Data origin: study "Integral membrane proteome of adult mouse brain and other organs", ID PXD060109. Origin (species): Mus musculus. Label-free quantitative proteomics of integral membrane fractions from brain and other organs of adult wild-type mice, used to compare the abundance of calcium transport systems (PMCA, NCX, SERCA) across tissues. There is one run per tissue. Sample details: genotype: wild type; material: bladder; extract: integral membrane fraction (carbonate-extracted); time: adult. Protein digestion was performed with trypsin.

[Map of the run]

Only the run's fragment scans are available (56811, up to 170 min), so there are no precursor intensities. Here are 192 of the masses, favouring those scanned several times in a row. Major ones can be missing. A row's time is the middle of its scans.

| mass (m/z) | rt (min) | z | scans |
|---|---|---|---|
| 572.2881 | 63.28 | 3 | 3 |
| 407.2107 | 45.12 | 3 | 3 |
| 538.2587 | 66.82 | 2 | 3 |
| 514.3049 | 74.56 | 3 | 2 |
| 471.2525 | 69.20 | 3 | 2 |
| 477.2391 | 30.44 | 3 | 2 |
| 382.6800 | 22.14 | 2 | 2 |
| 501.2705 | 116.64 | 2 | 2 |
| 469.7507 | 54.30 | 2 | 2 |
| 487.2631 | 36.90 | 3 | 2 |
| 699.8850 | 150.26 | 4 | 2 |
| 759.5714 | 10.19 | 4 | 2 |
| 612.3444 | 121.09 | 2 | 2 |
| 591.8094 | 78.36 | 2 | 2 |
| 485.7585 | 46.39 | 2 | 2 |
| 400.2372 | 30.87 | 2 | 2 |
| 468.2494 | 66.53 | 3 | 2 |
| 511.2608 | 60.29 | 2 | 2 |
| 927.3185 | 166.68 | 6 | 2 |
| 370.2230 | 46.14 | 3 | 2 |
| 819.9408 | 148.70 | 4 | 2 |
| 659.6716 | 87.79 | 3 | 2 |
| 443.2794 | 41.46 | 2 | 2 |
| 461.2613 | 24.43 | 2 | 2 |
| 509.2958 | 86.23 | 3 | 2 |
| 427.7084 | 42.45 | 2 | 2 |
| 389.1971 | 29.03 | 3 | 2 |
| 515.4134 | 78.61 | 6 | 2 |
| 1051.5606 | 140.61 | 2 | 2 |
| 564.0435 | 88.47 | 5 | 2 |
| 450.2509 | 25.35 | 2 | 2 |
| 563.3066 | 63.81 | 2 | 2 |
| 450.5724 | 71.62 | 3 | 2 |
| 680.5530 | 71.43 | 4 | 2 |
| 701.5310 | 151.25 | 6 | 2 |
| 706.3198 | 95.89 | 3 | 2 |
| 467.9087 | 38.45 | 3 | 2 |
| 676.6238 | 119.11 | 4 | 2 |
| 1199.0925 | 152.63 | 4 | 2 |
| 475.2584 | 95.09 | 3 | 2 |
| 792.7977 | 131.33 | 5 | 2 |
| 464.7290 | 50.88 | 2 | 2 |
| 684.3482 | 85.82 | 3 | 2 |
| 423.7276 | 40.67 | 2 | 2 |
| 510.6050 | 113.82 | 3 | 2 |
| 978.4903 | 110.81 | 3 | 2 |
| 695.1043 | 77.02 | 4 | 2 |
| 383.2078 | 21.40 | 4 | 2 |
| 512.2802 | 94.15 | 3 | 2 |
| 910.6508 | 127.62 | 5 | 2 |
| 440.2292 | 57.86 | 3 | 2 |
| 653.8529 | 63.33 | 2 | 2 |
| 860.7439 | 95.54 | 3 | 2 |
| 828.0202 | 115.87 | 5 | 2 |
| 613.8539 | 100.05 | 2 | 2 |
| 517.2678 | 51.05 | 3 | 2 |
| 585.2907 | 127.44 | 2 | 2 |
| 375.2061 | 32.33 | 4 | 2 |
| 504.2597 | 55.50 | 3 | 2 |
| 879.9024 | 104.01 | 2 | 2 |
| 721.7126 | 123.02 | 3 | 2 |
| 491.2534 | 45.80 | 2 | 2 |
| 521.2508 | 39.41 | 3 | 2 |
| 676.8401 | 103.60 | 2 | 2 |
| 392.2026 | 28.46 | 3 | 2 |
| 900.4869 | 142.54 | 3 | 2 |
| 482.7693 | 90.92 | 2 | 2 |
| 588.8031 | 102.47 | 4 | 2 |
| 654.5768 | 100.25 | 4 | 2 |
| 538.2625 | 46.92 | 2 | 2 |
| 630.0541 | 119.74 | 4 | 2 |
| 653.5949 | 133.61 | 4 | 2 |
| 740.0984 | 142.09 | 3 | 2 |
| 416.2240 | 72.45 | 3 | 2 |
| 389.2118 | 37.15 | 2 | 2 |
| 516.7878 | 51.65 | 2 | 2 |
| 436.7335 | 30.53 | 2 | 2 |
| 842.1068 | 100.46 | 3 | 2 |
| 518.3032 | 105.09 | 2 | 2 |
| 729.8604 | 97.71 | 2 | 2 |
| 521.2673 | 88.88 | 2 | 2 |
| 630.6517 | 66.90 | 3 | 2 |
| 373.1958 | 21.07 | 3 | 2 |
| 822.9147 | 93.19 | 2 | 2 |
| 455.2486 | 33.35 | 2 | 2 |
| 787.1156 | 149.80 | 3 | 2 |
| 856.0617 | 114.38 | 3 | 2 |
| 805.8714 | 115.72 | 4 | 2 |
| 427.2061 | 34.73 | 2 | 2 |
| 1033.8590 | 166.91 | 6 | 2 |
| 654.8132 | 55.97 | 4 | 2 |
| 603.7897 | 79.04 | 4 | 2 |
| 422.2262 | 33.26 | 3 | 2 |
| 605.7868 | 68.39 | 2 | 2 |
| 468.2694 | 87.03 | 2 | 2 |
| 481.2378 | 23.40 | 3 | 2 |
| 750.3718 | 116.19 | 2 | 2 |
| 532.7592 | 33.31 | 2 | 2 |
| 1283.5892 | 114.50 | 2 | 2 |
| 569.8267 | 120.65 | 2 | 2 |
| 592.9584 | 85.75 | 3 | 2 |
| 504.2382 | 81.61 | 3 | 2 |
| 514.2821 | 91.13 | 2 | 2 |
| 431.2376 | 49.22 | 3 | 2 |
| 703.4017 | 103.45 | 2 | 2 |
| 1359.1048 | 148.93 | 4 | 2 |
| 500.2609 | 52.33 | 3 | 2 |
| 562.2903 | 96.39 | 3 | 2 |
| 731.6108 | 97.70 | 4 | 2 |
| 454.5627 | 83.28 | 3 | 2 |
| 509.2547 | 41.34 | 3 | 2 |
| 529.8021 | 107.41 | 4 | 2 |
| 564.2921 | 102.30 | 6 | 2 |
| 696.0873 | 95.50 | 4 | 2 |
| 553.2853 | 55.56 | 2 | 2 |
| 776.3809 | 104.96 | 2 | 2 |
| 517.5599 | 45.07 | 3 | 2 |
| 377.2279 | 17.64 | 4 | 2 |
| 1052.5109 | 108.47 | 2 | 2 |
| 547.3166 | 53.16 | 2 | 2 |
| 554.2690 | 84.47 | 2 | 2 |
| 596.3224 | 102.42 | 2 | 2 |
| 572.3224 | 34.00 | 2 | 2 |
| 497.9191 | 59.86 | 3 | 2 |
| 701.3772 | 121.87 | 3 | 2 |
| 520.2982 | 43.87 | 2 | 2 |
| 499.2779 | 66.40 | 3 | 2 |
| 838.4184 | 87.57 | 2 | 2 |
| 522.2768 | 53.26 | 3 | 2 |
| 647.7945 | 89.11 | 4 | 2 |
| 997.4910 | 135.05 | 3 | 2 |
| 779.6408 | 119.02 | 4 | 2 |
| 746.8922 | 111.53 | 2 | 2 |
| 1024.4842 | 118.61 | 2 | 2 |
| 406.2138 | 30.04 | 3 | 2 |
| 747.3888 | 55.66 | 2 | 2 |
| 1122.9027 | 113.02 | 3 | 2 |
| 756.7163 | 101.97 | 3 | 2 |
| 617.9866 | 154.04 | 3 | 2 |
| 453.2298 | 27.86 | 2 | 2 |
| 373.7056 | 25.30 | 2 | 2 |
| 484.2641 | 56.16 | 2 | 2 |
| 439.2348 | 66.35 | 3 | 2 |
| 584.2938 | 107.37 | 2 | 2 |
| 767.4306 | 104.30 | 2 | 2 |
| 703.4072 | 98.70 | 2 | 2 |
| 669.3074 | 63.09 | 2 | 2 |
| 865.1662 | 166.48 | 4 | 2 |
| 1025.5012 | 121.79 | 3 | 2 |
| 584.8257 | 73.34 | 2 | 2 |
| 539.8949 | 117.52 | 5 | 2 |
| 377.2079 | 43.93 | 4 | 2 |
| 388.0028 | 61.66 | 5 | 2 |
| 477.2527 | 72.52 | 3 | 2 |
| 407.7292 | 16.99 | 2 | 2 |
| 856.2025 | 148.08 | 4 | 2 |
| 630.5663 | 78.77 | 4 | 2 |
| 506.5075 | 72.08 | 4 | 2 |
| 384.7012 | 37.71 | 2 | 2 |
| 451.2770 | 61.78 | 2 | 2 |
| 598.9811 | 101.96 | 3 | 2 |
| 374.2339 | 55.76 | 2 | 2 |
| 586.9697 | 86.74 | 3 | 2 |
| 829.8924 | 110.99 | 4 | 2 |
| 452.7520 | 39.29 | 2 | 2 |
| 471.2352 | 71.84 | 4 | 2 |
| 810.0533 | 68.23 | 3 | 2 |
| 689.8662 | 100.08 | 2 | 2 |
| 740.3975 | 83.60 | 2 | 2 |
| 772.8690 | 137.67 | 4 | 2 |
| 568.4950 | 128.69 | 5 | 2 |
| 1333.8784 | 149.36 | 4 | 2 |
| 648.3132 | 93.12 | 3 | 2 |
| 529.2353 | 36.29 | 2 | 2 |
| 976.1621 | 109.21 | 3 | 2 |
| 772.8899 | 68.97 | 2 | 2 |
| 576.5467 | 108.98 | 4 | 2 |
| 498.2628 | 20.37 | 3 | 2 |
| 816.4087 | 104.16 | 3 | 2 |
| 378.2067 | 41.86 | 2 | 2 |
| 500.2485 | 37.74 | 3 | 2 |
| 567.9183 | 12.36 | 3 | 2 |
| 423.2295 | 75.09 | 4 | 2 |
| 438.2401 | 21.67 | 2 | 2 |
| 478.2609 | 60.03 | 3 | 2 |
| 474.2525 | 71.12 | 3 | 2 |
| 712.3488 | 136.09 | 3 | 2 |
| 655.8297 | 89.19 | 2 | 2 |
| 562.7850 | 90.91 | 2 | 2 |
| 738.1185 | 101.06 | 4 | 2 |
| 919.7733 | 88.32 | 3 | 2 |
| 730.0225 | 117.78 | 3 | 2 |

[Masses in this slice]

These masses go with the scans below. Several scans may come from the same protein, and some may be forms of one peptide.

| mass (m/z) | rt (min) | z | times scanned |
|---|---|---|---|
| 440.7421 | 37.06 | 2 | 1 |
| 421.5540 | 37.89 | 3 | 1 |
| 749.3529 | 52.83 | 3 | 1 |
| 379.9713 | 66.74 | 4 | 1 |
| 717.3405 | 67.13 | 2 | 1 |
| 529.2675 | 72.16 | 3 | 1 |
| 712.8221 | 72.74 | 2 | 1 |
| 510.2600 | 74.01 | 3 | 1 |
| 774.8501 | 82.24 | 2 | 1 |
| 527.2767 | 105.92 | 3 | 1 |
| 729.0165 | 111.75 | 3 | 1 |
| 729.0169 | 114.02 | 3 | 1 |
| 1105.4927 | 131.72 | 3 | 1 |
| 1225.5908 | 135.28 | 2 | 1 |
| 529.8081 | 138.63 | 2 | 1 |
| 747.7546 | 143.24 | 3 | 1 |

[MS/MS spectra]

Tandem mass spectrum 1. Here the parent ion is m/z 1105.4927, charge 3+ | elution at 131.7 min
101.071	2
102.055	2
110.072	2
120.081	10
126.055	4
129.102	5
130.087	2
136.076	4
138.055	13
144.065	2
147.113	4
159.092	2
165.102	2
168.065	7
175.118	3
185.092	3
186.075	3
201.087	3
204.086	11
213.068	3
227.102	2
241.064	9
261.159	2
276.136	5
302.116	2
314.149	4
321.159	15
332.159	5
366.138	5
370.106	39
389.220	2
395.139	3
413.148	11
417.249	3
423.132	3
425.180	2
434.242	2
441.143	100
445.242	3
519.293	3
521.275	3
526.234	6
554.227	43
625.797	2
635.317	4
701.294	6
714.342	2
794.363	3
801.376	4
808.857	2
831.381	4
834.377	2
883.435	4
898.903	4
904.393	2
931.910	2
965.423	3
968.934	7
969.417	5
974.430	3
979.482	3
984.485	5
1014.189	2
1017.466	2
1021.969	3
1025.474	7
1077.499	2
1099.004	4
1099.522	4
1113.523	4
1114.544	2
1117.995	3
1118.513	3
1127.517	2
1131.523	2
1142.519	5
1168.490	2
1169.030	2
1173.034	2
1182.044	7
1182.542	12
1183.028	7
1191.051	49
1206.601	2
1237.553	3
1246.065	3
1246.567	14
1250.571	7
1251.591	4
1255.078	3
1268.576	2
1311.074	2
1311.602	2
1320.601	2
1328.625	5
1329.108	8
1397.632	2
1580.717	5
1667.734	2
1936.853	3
Ion assignments: none
Likeliest peptide: no peptide assigned

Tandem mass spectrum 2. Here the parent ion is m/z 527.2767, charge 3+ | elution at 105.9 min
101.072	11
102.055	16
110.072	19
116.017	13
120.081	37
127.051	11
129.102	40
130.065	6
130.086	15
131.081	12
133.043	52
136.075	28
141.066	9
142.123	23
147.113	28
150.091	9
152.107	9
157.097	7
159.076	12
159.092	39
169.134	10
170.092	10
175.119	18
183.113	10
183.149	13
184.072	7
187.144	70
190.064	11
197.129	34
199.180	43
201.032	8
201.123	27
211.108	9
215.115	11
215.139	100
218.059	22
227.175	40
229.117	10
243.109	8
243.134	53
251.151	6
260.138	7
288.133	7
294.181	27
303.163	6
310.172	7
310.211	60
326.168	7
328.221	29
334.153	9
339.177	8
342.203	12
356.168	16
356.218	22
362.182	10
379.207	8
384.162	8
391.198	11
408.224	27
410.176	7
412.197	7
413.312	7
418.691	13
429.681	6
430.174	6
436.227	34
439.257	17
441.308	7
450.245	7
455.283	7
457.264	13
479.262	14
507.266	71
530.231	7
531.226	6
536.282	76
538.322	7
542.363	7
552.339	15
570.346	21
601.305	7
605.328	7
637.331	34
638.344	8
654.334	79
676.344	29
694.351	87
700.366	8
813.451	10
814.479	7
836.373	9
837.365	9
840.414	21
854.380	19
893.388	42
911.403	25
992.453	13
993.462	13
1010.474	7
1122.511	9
Ion assignments:
147.113	y1 +K
294.181	y2 +F
408.224	y3 +N
479.262	y4 +A
536.282	y5 +G
637.331	y6 +T
694.351	y7 +G
854.380	y8 +C(cam)
911.403	y9 +G
1010.474	y10 +V
215.139	b2 +LT
328.221	b3 +L
441.308	b4 +L
570.346	b5 +E
129.102	y1-H2O
130.086	y1-NH3
391.198	y3-NH3
676.344	y7-H2O
836.373	y8-H2O
837.365	y8-NH3
418.691	y8-H2O 2+
893.388	y9-H2O
992.453	y10-H2O
197.129	b2-H2O
310.211	b3-H2O
552.339	b5-H2O
187.144	a2
413.312	a4
131.081	int. GT-CO
141.066	int. GT-H2O
157.097	int. VG
159.076	int. GT
190.064	int. GC(cam)-CO
199.180	int. LL-CO
201.123	int. EV-CO
211.108	int. EV-H2O
218.059	int. GC(cam)
227.175	int. LL
229.117	int. EV
243.109	int. GAN
243.134	int. LE
342.203	int. LEV
356.218	int. LLE
455.283	int. LLEV
457.264	int. TLLE
102.055	imm(E)
120.081	imm(F)
133.043	imm(C(cam))
993.462	y10-H2O isotope
Likeliest peptide: LTLLEVGC(cam)GTGANFK
Match probability: 0.99
Source protein: Methyltransferase like 7A1 (Tmt1a, Q8C6B0)

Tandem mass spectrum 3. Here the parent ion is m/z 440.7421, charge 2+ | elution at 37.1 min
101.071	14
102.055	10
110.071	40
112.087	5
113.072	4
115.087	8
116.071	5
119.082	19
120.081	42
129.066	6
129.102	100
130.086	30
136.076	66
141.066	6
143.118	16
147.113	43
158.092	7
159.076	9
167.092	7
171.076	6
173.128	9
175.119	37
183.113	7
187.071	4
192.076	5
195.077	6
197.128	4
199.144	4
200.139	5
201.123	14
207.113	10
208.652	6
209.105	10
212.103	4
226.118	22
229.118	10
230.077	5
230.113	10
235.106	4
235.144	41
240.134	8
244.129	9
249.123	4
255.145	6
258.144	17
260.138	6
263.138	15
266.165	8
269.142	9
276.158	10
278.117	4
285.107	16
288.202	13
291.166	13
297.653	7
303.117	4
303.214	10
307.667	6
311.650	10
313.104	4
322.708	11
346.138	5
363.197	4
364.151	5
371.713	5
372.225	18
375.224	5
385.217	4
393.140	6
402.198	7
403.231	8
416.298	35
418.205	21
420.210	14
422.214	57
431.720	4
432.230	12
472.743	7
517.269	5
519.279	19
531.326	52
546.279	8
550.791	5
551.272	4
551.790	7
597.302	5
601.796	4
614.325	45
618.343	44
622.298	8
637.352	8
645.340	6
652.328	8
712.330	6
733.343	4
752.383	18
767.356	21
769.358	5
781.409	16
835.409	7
Ion assignments:
147.113	y1 +K
276.158	y2 +E
637.352	y5 +TFL
752.383	y6 +D
244.129	b2 +KD
129.102	y1-H2O
130.086	y1-NH3
258.144	y2-H2O
519.279	y4-NH3
226.118	b2-H2O
432.230	p-NH3 2+
102.055	imm(E)
120.081	imm(F)
Likeliest peptide: KDTFLEK
Match probability: 0.60
Source protein: Intermembrane lipid transfer protein VPS13C (Vps13c, Q8BX70), if the peptide is right

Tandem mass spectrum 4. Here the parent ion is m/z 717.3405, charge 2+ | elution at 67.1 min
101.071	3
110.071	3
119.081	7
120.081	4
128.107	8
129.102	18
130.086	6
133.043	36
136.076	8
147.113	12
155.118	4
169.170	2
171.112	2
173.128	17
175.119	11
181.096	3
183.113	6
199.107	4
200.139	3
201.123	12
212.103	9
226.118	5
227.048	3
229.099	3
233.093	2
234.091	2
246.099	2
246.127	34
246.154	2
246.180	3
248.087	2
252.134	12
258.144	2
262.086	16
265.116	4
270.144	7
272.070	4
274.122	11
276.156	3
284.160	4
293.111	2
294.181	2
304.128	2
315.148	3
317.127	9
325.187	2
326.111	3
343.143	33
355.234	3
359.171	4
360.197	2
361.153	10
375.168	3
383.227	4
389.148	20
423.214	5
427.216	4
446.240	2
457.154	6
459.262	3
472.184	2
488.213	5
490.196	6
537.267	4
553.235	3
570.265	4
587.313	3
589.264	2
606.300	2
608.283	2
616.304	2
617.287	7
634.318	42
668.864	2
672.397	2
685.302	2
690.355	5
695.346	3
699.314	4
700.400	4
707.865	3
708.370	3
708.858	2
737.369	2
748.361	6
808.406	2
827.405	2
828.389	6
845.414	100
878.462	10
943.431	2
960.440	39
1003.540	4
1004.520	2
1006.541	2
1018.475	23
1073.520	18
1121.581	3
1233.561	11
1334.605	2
Ion assignments:
147.113	y1 +K
276.156	y2 +E
537.267	y4 +NF
634.318	y5 +P
748.361	y6 +N
845.414	y7 +P
423.214	y7 2+
960.440	y8 +D
1073.520	y9 +I
1233.561	y10 +C(cam)
617.287	y10 2+
1334.605	y11 +T
201.123	b2 +VT
361.153	b3 +C(cam)
589.264	b5 +ID
129.102	y1-H2O
130.086	y1-NH3
258.144	y2-H2O
616.304	y5-H2O
827.405	y7-H2O
828.389	y7-NH3
608.283	y10-H2O 2+
183.113	b2-H2O
343.143	b3-H2O
173.128	a2
212.103	int. PN
234.091	int. TC(cam)-CO
246.127	int. C(cam)I-CO
262.086	int. TC(cam)
274.122	int. C(cam)I
359.171	int. PNF
375.168	int. TC(cam)I
389.148	int. C(cam)ID
488.213	int. PNFE
490.196	int. TC(cam)ID
570.265	int. PNPNF
699.314	int. PNPNFE
120.081	imm(F)
133.043	imm(C(cam))
Likeliest peptide: VTC(cam)IDPNPNFEK
Match probability: 0.99
Source protein: Methyltransferase like 7A1 (Tmt1a, Q8C6B0)

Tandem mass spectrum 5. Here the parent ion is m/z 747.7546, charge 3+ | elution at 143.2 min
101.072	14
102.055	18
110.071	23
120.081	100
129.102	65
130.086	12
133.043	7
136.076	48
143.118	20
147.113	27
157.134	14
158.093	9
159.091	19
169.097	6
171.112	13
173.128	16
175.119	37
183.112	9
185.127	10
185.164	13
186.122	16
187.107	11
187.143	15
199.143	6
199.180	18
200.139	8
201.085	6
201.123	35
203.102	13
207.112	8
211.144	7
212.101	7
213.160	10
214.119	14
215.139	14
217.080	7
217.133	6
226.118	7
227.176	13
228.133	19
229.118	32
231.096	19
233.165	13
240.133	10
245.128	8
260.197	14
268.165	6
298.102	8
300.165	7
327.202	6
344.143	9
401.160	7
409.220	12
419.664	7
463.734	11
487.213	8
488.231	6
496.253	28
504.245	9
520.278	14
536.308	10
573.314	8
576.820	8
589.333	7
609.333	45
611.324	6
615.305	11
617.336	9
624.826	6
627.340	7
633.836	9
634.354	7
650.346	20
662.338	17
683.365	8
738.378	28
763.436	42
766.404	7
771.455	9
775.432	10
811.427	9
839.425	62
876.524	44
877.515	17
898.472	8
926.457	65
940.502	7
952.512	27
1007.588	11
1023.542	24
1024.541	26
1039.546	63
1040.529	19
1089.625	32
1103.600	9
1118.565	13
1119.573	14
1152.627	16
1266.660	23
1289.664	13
Ion assignments:
147.113	y1 +K
260.197	y2 +I
536.308	y4 +FE
650.346	y5 +N
763.436	y6 +L
876.524	y7 +L
1089.625	y9 +NV
229.118	b2 +VE
615.305	b5 +ETR
811.427	b7 +PV
926.457	b8 +D
463.734	b8 2+
1039.546	b9 +I
520.278	b9 2+
1152.627	b10 +I
576.820	b10 2+
1266.660	b11 +N
633.836	b11 2+
683.365	b12 2+ +V
129.102	y1-H2O
130.086	y1-NH3
624.826	b11-H2O 2+
201.123	a2
327.202	int. INV
504.245	int. LNFE
102.055	imm(E)
120.081	imm(F)
Likeliest peptide: VEETRPVDIINVLLNFEIK
Match probability: 0.99
Source protein: Intermembrane lipid transfer protein VPS13C (Vps13c, Q8BX70)

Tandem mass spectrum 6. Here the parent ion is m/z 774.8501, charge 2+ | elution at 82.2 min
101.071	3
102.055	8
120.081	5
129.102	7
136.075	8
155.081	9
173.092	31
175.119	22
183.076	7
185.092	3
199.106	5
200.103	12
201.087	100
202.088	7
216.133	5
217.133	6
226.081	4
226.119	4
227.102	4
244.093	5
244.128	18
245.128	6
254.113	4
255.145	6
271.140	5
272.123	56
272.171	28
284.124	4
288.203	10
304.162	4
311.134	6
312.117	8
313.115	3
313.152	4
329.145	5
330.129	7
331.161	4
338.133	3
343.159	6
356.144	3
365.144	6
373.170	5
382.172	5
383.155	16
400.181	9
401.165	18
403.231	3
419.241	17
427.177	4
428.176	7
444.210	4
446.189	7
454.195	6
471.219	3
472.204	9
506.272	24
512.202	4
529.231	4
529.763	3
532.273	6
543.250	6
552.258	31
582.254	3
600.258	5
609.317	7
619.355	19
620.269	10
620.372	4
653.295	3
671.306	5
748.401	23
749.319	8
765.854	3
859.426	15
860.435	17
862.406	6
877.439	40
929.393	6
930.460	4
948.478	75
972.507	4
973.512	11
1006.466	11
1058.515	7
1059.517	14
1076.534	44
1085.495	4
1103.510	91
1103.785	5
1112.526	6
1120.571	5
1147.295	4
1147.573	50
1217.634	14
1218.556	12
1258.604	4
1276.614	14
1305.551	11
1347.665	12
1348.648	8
Ion assignments:
175.119	y1 +R
620.269	y5
749.319	y6 +E
862.406	y7 +L
1006.466	y9 +GS
1103.510	y10 +P
552.258	y10 2+
1218.556	y11 +D
1305.551	y12 +S
653.295	y12 2+
244.128	b3 +SGV
331.161	b4 +S
446.189	b5 +D
543.250	b6 +P
600.258	b7 +G
1085.495	y10-H2O
226.119	b3-H2O
313.152	b4-H2O
428.176	b5-H2O
582.254	b7-H2O
216.133	a3
765.854	p-H2O 2+
102.055	imm(E)
Likeliest peptide: SGVSDPGSLESGWDR
Match probability: 0.99
Source protein: Complex I assembly factor TIMMDC1, mitochondrial (Timmdc1, Q8BUY5)
Likely co-fragmented peptide: AEAEAQAEELSFPR, charge 2, m/z 774.37; its peaks: b2 201.087, b3 272.123, y2 272.171, b4 401.165, y3 419.241, b5 472.204, y4 506.272, y5 619.355, y6 748.401, y7 877.439, y8 948.478, y9 1076.534, y10 1147.573, y11 1276.614

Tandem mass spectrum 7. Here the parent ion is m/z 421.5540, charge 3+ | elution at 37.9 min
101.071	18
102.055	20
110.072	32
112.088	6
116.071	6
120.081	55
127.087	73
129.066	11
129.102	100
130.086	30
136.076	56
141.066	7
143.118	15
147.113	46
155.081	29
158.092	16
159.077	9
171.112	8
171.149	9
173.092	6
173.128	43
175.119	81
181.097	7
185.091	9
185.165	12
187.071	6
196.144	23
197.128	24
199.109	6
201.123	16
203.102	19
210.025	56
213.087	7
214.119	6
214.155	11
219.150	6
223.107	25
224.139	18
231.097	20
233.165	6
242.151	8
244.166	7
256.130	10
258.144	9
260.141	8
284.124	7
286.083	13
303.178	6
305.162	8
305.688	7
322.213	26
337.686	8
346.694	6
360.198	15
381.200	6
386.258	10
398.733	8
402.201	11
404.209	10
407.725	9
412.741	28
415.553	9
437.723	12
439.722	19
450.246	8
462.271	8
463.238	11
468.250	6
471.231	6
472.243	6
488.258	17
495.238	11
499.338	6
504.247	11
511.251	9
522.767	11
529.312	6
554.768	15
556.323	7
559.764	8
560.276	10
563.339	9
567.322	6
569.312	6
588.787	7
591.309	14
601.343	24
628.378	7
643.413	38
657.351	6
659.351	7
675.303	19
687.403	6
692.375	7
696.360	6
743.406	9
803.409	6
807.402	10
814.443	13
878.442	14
Ion assignments:
175.119	y1 +R
303.178	y2 +Q
560.276	y4 +EQ
675.303	y5 +D
803.409	y6 +K
402.201	y6 2+
437.723	y7 2+ +A
511.251	y8 2+ +F
242.151	b2 +QL
158.092	y1-NH3
224.139	b2-H2O
101.071	a1
214.155	a2
415.553	p-H2O 3+
102.055	imm(E)
112.088	imm(R-NH3)
120.081	imm(F)
Likeliest peptide: QLFAKDEQQR
Match probability: 0.99
Source protein: Complex I assembly factor TIMMDC1, mitochondrial (Timmdc1, Q8BUY5)

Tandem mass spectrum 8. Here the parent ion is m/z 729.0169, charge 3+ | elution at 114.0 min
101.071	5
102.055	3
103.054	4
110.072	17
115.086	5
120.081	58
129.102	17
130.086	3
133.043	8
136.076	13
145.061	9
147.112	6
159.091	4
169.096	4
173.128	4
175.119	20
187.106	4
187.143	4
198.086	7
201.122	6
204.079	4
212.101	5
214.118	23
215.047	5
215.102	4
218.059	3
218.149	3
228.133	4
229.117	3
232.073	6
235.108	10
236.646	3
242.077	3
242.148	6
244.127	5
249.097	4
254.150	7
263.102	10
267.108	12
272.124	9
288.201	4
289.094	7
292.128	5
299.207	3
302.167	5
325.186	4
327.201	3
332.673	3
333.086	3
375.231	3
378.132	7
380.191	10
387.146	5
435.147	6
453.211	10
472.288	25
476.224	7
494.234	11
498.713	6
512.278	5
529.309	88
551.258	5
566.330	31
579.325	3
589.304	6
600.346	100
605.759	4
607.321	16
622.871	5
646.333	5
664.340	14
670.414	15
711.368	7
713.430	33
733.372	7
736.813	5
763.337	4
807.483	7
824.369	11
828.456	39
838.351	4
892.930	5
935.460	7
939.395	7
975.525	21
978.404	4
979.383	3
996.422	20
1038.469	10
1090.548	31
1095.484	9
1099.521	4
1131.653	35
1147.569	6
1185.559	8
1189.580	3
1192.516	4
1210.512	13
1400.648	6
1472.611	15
Ion assignments:
175.119	y1 +R
288.201	y2 +I
375.231	y3 +S
472.288	y4 +P
236.646	y4 2+
529.309	y5 +G
600.346	y6 +A
713.430	y7 +I
828.456	y8 +D
975.525	y9 +F
1090.548	y10 +D
267.108	b2 +EH
380.191	b3 +I
494.234	b4 +N
607.321	b5 +L
664.340	b6 +G
332.673	b6 2+
824.369	b7 +C(cam)
996.422	b8 +D(cam)
498.713	b8 2+
1095.484	b9 +V
1210.512	b10 +D
605.759	b10 2+
1472.611	b12 +FD
736.813	b12 2+
228.133	y4-NH3 2+
512.278	y5-NH3
249.097	b2-H2O
476.224	b4-H2O
589.304	b5-H2O
646.333	b6-H2O
978.404	b8-H2O
979.383	b8-NH3
1192.516	b10-H2O
102.055	a1
579.325	a5
173.128	int. SI-CO
187.106	int. VD-CO
201.122	int. SI
215.102	int. VD
218.059	int. GC(cam)
229.117	int. DI
235.108	int. DF-CO
242.148	int. IAG
244.127	int. D(cam)V-CO
263.102	int. DF
272.124	int. D(cam)V
333.086	int. C(cam)D(cam)
378.132	int. DFD
110.072	imm(H)
120.081	imm(F)
133.043	imm(C(cam))
Likeliest peptide: EHINLGC(cam)D(cam)VDFDIAGPSIR
Match probability: 0.90
Source protein: Non-selective voltage-gated ion channel VDAC1 (Vdac1, Q60932)

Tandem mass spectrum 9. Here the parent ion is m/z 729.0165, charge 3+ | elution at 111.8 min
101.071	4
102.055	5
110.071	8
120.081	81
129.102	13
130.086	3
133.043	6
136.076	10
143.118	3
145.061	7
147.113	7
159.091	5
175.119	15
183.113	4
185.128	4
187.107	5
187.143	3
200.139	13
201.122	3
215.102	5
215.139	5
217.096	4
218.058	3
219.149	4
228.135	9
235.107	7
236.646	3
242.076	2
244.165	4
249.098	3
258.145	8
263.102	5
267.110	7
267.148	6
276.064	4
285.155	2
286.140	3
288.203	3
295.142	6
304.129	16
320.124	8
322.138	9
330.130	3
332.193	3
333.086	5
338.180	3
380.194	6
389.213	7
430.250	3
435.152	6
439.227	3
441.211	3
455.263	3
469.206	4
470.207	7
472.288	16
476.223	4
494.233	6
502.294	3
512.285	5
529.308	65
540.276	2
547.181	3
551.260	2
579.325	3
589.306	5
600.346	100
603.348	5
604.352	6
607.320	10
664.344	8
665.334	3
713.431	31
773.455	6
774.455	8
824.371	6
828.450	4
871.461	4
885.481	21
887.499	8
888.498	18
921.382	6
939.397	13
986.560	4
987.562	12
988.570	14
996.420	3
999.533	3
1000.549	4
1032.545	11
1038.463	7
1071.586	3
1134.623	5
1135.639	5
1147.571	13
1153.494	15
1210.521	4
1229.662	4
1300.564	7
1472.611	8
The same precursor as scan 8, but 2 min earlier. A modification may sit on another residue here, which would move the fragments between the two sites. Shared peaks include that scan's b12, y1, y2, y4, y4 2+, y5, y6 and y7.
Ion assignments:
175.119	y1 +R
288.203	y2 +I
472.288	y4 +PS
236.646	y4 2+
529.308	y5 +G
600.346	y6 +A
713.431	y7 +I
885.481	y8 +D(cam)
1032.545	y9 +F
1147.571	y10 +D
267.110	b2 +EH
380.194	b3 +I
494.233	b4 +N
607.320	b5 +L
664.344	b6 +G
824.371	b7 +C(cam)
939.397	b8 +D
470.207	b8 2+
1038.463	b9 +V
1153.494	b10 +D
1300.564	b11 +F
1472.611	b12 +D(cam)
455.263	y4-NH3
228.135	y4-NH3 2+
512.285	y5-NH3
249.098	b2-H2O
476.223	b4-H2O
589.306	b5-H2O
921.382	b8-H2O
102.055	a1
579.325	a5
183.113	int. SI-H2O
185.128	int. IA
187.107	int. DV-CO
201.122	int. SI
215.102	int. DV
218.058	int. GC(cam)
235.107	int. DF-CO
258.145	int. D(cam)I-CO
263.102	int. DF
276.064	int. C(cam)D
285.155	int. NLG
286.140	int. D(cam)I
320.124	int. FD(cam)
330.130	int. DVD
333.086	int. GC(cam)D
435.152	int. DFD(cam)
110.071	imm(H)
120.081	imm(F)
133.043	imm(C(cam))
Likeliest peptide: EHINLGC(cam)DVDFD(cam)IAGPSIR
Match probability: 0.90
Source protein: Non-selective voltage-gated ion channel VDAC1 (Vdac1, Q60932)

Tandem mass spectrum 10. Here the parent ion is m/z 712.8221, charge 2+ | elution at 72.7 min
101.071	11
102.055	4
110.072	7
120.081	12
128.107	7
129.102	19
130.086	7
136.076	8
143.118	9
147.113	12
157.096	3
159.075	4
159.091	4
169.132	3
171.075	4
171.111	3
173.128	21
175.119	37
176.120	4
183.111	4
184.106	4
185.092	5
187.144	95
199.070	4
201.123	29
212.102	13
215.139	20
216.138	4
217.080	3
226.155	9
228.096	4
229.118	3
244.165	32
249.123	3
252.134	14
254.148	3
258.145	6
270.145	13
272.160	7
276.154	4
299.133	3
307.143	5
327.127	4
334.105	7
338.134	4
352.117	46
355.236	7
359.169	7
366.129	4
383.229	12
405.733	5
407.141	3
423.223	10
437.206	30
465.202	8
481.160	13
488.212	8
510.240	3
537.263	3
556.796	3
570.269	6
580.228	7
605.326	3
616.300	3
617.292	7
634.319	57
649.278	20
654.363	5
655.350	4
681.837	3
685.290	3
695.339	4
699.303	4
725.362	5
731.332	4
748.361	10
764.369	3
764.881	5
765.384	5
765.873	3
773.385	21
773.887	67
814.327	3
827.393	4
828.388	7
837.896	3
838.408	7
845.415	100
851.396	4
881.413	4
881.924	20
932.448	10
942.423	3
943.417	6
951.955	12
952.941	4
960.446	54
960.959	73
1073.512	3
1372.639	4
Against scan 4, this peptide measures about 9.04 Da lighter. Shared peaks include that scan's b2, y1, y2, y4, y5, y6, y7 and y8. Moved by the same mass: scan 4's b3 to 352.117, b5 to 580.228.
Ion assignments:
147.113	y1 +K
276.154	y2 +E
423.223	y3 +F
537.263	y4 +N
634.319	y5 +P
748.361	y6 +N
845.415	y7 +P
960.446	y8 +D
201.123	b2 +VT
352.117	b3 +C(triox)
465.202	b4 +I
580.228	b5 +D
129.102	y1-H2O
130.086	y1-NH3
258.145	y2-H2O
617.292	y5-NH3
731.332	y6-NH3
828.388	y7-NH3
942.423	y8-H2O
943.417	y8-NH3
183.111	b2-H2O
334.105	b3-H2O
173.128	a2
437.206	a4
327.127	int. DPN
359.169	int. PNF
366.129	int. TC(triox)I
481.160	int. TC(triox)ID
488.212	int. PNFE
570.269	int. PNPNF
102.055	imm(E)
120.081	imm(F)
Likeliest peptide: VTC(triox)IDPNPNFEK
Match probability: 0.90
Source protein: Methyltransferase like 7A1 (Tmt1a, Q8C6B0)

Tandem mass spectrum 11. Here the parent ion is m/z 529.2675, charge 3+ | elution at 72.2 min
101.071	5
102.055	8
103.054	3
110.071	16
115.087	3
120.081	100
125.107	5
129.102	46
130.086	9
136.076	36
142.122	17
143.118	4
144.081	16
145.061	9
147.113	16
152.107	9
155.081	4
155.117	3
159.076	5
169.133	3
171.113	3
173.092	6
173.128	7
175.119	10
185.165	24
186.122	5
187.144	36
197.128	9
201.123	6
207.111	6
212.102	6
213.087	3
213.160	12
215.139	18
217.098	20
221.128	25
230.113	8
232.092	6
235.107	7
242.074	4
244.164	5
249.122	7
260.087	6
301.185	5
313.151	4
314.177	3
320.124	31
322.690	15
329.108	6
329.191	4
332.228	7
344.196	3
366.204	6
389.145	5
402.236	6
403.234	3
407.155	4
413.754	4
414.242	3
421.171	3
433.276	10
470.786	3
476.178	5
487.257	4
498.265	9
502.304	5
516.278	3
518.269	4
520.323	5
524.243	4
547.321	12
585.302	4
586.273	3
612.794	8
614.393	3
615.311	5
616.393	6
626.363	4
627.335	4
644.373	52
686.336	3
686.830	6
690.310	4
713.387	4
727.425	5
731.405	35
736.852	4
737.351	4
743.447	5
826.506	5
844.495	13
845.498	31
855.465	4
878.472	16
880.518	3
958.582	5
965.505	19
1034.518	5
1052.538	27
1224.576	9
Ion assignments:
147.113	y1 +K
332.228	y3 +GK
433.276	y4 +T
547.321	y5 +N
644.373	y6 +P
322.690	y6 2+
731.405	y7 +S
366.204	y7 2+
878.472	y8 +F
965.505	y9 +S
1052.538	y10 +S
1224.576	y11 +D(cam)
612.794	y11 2+
686.336	y12 2+ +F
736.852	y13 2+ +T
215.139	b2 +LT
129.102	y1-H2O
130.086	y1-NH3
626.363	y6-H2O
314.177	y6-NH3 2+
713.387	y7-H2O
1034.518	y10-H2O
197.128	b2-H2O
344.196	b3-H2O
690.310	b6-H2O
187.144	a2
159.076	int. TG
186.122	int. GK
207.111	int. SF-CO
212.102	int. PN
217.098	int. SF-H2O
221.128	int. TF-CO
232.092	int. D(cam)S-CO
235.107	int. SF
249.122	int. TF
260.087	int. D(cam)S
313.151	int. PNT
320.124	int. FD(cam)
389.145	int. FD(cam)S-H2O
407.155	int. FD(cam)S
421.171	int. TFD(cam)
498.265	int. PNTGK
120.081	imm(F)
737.351	y13 2+ isotope
Likeliest peptide: LTFD(cam)SSFSPNTGKK
Match probability: 0.90
Source protein: Non-selective voltage-gated ion channel VDAC1 (Vdac1, Q60932)

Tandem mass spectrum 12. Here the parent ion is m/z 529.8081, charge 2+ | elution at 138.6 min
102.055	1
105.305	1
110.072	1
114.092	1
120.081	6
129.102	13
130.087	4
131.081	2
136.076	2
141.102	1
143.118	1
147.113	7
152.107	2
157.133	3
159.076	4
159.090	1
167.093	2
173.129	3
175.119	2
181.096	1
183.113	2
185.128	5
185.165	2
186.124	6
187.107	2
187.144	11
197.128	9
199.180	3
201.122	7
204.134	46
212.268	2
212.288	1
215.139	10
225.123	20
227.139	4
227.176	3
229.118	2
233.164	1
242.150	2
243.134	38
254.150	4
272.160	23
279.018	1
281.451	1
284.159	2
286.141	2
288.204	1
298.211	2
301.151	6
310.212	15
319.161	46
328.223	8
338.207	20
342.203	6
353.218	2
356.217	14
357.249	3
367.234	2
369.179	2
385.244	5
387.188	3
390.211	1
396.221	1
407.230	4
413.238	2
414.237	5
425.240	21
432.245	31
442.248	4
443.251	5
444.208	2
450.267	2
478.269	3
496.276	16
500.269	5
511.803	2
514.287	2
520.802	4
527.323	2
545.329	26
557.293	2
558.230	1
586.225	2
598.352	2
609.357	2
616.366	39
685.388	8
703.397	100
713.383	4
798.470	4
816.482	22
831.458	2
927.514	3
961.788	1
Ion assignments:
147.113	y1 +K
204.134	y2 +G
319.161	y3 +D
432.245	y4 +L
545.329	y5 +L
616.366	y6 +A
703.397	y7 +S
816.482	y8 +L
243.134	b2 +(fo)-LT
356.217	b3 +L
443.251	b4 +S
514.287	b5 +A
129.102	y1-H2O
130.087	y1-NH3
186.124	y2-H2O
187.107	y2-NH3
301.151	y3-H2O
414.237	y4-H2O
527.323	y5-H2O
598.352	y6-H2O
685.388	y7-H2O
798.470	y8-H2O
450.267	y9-H2O 2+
225.123	b2-H2O
338.207	b3-H2O
425.240	b4-H2O
496.276	b5-H2O
609.357	b6-H2O
114.092	a1
215.139	a2
328.223	a3
520.802	p-H2O 2+
131.081	int. SA-CO
157.133	int. AL-CO
159.076	int. SA
173.129	int. LS-CO
183.113	int. LS-H2O
185.128	int. AL
199.180	int. LL-CO
201.122	int. LS
227.176	int. LL
229.118	int. LD
254.150	int. LSA-H2O
272.160	int. LSA
286.141	int. LDG
298.211	int. ALL
342.203	int. LLD
385.244	int. LSAL
413.238	int. ALLD
Likeliest peptide: (fo)-LTLSALLDGK
Match probability: 0.60
Next best: LT(fo)LSALLDGK, probability 0.15; LT(fo)LSALIDGK, probability 0.15
Source protein: Non-selective voltage-gated ion channel VDAC1 (Vdac1, Q60932) (or a close relative)

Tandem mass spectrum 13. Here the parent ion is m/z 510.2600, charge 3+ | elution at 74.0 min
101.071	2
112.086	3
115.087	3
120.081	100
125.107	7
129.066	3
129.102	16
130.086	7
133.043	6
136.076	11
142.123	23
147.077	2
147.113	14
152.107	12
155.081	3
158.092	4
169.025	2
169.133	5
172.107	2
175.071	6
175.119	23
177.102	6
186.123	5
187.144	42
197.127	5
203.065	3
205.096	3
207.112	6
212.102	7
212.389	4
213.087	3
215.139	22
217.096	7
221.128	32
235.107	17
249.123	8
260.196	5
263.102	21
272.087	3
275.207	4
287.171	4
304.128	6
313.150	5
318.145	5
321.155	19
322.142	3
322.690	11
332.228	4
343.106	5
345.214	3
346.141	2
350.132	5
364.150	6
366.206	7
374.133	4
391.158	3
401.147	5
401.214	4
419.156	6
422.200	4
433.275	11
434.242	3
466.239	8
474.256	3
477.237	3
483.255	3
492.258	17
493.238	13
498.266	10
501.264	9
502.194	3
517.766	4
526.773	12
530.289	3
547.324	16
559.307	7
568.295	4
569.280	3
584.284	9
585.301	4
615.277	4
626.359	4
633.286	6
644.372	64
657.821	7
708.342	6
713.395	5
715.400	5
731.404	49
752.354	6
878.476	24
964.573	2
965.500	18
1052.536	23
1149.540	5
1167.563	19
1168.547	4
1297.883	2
Against scan 11, this peptide measures about 57.02 Da lighter. Shared peaks include that scan's y5, y6, y6 2+, y7, y7 2+, y8, y9 and y10. Moved by the same mass, divided by the ion's charge: scan 11's y11 to 1167.563, y11 2+ to 584.284, y12 2+ to 657.821, y13 2+ to 708.342.
Ion assignments:
147.113	y1 +K
275.207	y2 +K
332.228	y3 +G
433.275	y4 +T
547.324	y5 +N
644.372	y6 +P
322.690	y6 2+
731.404	y7 +S
366.206	y7 2+
878.476	y8 +F
965.500	y9 +S
483.255	y9 2+
1052.536	y10 +S
526.773	y10 2+
1167.563	y11 +D
584.284	y11 2+
657.821	y12 2+ +F
708.342	y13 2+ +T
215.139	b2 +LT
477.237	b4 +FD
129.102	y1-H2O
130.086	y1-NH3
530.289	y5-NH3
626.359	y6-H2O
713.395	y7-H2O
517.766	y10-H2O 2+
197.127	b2-H2O
633.286	b6-H2O
187.144	a2
147.077	int. SS-CO
175.071	int. SS
186.123	int. GK
203.065	int. DS
207.112	int. SF-CO
212.102	int. PN
217.096	int. SF-H2O
221.128	int. TF-CO
235.107	int. SF
249.123	int. TF
263.102	int. FD
287.171	int. TGK
304.128	int. SSF-H2O
313.150	int. PNT
322.142	int. SSF
346.141	int. TFD-H2O
350.132	int. FDS
364.150	int. TFD
401.214	int. NTGK
498.266	int. PNTGK
120.081	imm(F)
Likeliest peptide: LTFDSSFSPNTGKK
Match probability: 0.99
Source protein: Non-selective voltage-gated ion channel VDAC1 (Vdac1, Q60932)

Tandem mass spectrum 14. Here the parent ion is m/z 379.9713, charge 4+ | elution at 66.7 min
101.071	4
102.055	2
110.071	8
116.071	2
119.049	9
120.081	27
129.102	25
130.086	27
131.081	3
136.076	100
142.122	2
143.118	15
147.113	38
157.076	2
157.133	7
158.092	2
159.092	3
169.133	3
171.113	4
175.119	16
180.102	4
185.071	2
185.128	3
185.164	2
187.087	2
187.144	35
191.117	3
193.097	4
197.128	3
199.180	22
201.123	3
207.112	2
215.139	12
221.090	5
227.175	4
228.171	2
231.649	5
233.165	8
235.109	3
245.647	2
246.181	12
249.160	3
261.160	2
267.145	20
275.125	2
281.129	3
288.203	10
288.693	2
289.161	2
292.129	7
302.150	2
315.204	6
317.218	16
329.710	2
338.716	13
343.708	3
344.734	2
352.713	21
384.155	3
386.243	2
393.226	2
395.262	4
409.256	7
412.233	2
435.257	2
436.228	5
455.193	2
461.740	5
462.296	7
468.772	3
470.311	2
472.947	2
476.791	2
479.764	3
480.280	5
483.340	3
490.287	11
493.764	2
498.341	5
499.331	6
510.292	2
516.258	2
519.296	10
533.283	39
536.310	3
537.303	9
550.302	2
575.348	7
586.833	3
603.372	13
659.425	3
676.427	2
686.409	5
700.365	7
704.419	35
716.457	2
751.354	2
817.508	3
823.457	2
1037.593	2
Ion assignments:
147.113	y1 +K
246.181	y2 +V
317.218	y3 +A
480.280	y4 +Y
537.303	y5 +G
700.365	y6 +Y
215.139	b2 +TL
470.311	b4 +VR
704.419	b6 +PH
352.713	b6 2+
817.508	b7 +I
409.256	b7 2+
1037.593	b9 +YG
519.296	b9 2+
129.102	y1-H2O
130.086	y1-NH3
228.171	y2-H2O
197.128	b2-H2O
686.409	b6-H2O
343.708	b6-H2O 2+
510.292	b9-H2O 2+
187.144	a2
676.427	a6
143.118	int. AV-CO
171.113	int. AV
193.097	int. YG-CO
207.112	int. YA-CO
221.090	int. YG
235.109	int. YA
292.129	int. GYA
384.155	int. YGY
455.193	int. YGYA
490.287	int. VRPH
110.071	imm(H)
136.076	imm(Y)
Likeliest peptide: TLVRPHIYGYAVK
Match probability: 0.99
Source protein: Methyltransferase like 7A1 (Tmt1a, Q8C6B0)

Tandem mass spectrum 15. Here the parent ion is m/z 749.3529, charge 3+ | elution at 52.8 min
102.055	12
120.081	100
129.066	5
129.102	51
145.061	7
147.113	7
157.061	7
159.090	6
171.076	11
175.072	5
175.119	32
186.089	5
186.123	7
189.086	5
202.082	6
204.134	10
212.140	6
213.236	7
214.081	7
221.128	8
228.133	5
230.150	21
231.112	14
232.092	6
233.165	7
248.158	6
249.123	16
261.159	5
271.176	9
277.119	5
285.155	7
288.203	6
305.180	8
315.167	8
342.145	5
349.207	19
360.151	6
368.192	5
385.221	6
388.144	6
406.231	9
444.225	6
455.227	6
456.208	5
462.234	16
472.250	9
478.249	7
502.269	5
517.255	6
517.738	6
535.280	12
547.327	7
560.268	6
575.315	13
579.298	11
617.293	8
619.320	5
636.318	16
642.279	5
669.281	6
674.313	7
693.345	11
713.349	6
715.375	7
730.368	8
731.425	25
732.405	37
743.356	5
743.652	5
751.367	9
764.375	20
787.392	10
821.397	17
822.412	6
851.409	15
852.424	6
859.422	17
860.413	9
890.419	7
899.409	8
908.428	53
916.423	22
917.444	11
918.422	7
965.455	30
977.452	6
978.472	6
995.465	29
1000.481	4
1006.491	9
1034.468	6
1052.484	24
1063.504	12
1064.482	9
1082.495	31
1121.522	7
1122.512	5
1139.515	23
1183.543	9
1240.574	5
Ion assignments:
147.113	y1 +K
248.158	y2 +T
349.207	y3 +T
478.249	y4 +E
579.298	y5 +T
693.345	y6 +N
764.375	y7 +A
851.409	y8 +S
908.428	y9 +G
995.465	y10 +S
1082.495	y11 +S
1183.543	y12 +T
230.150	b2 +TK
560.268	b5 +SEN
617.293	b6 +G
730.368	b7 +L
1063.504	b9 +E(cam)F
129.102	y1-H2O
231.112	y4-NH3 2+
890.419	y9-H2O
977.452	y10-H2O
1064.482	y11-H2O
212.140	b2-H2O
713.349	b7-NH3
899.409	b8-NH3
743.356	p-H2O 3+
145.061	int. SG
157.061	int. SS-H2O
171.076	int. TS-H2O
175.072	int. SS
186.089	int. AN
189.086	int. TS
214.081	int. SSG-H2O
221.128	int. FT-CO
232.092	int. SSG
249.123	int. FT
285.155	int. NGL
388.144	int. SENG
102.055	imm(E)
120.081	imm(F)
Likeliest peptide: TKSENGLE(cam)FTSSGSANTETTK
Match probability: 0.40
Next best: TKSE(cam)NGLEFTSSGSANTETTK, probability 0.25
The fragments leave the site open.
Source protein: Non-selective voltage-gated ion channel VDAC1 (Vdac1, Q60932), if the peptide is right

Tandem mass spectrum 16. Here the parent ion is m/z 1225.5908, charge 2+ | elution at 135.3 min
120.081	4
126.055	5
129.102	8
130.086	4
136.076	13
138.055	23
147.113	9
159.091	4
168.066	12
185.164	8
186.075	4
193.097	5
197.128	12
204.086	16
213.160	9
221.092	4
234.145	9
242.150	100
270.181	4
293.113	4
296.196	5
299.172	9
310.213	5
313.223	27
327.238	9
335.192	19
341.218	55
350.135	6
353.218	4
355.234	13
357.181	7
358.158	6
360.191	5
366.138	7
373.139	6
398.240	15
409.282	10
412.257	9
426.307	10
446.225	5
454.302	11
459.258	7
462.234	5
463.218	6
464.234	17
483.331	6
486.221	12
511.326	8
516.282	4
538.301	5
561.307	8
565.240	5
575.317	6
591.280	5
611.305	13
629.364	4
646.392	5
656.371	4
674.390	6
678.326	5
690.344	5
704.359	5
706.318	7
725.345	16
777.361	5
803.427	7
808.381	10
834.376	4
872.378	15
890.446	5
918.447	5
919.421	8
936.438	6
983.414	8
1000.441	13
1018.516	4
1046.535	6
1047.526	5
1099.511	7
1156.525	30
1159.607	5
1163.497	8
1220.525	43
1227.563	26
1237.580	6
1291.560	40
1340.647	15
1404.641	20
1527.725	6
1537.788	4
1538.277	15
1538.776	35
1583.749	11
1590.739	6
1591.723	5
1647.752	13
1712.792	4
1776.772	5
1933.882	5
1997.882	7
Ion assignments:
147.113	y1 +K
234.145	y2 +S
335.192	y3 +T
464.234	y4 +E
611.305	y5 +F
725.345	y6 +N
872.378	y7 +M(ox)
1000.441	y8 +Q
1163.497	y9 +Y
1220.525	y10 +G
1291.560	y11 +A
1404.641	y12 +L
1590.739	y13 +W
1647.752	y14 +G
1776.772	y15 +E
242.150	b3 +GAL
341.218	b4 +V
454.302	b5 +L
511.326	b6 +G
674.390	b7 +Y
803.427	b8 +E
1046.535	b10 +GW
1159.607	b11 +L
129.102	y1-H2O
130.086	y1-NH3
446.225	y4-H2O
808.381	y7-CH4SO
936.438	y8-CH4SO
983.414	y8-NH3
1099.511	y9-CH4SO
1156.525	y10-CH4SO
1227.563	y11-CH4SO
1340.647	y12-CH4SO
1583.749	y14-CH4SO
1712.792	y15-CH4SO
656.371	b7-H2O
313.223	a4
426.307	a5
483.331	a6
646.392	a7
185.164	int. LV-CO
193.097	int. GY-CO
213.160	int. LV
221.092	int. GY
270.181	int. VLG
293.113	int. YE
350.135	int. GYE
463.218	int. LGYE
120.081	imm(F)
136.076	imm(Y)
159.091	imm(W)
Likeliest peptide: GALVLGYEGWLAGYQM(ox)NFETSK
Match probability: 0.99
Source protein: Non-selective voltage-gated ion channel VDAC1 (Vdac1, Q60932)

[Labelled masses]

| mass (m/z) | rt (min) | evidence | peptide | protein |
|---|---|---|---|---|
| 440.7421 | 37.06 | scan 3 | KDTFLEK (uncertain) | Vps13c, if the peptide is right |
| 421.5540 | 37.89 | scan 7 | QLFAKDEQQR | Timmdc1 |
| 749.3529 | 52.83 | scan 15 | TKSENGLE(cam)FTSSGSANTETTK (only a guess) | Vdac1, if the peptide is right |
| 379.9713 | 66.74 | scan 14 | TLVRPHIYGYAVK | Tmt1a |
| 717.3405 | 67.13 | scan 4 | VTC(cam)IDPNPNFEK | Tmt1a |
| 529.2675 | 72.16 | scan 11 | LTFD(cam)SSFSPNTGKK | Vdac1 |
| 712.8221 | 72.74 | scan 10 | VTC(triox)IDPNPNFEK | Tmt1a |
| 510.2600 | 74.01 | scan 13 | LTFDSSFSPNTGKK | Vdac1 |
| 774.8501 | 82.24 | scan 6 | SGVSDPGSLESGWDR | Timmdc1 |
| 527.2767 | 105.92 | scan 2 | LTLLEVGC(cam)GTGANFK | Tmt1a |
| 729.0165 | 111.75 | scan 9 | EHINLGC(cam)DVDFD(cam)IAGPSIR | Vdac1 |
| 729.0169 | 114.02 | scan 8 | EHINLGC(cam)D(cam)VDFDIAGPSIR | Vdac1 |
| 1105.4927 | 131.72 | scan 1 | no label | - |
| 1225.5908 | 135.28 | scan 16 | GALVLGYEGWLAGYQM(ox)NFETSK | Vdac1 |
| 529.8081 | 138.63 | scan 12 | (fo)-LTLSALLDGK (site uncertain) | Vdac1 (or a close relative) |
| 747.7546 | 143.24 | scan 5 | VEETRPVDIINVLLNFEIK | Vps13c |

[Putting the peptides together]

- Scans 2, 4, 10 and 14: 3 peptides of Methyltransferase like 7A1 (Tmt1a, Q8C6B0). These scans cover residues 72-86, 94-105 and 232-244 of its 244 residues.
- Scans 6 and 7: 2 peptides of Complex I assembly factor TIMMDC1, mitochondrial (Timmdc1, Q8BUY5). These scans cover residues 43-57 and 60-69 of its 285 residues.
- Scans 8, 9, 11, 12, 13 and 16: 4 peptides of Non-selective voltage-gated ion channel VDAC1 (Vdac1, Q60932). These scans cover residues 110-123, 134-174 and 270-279 of its 296 residues. 1 of the peptides could also come from a close relative. Scan 15 may belong here too.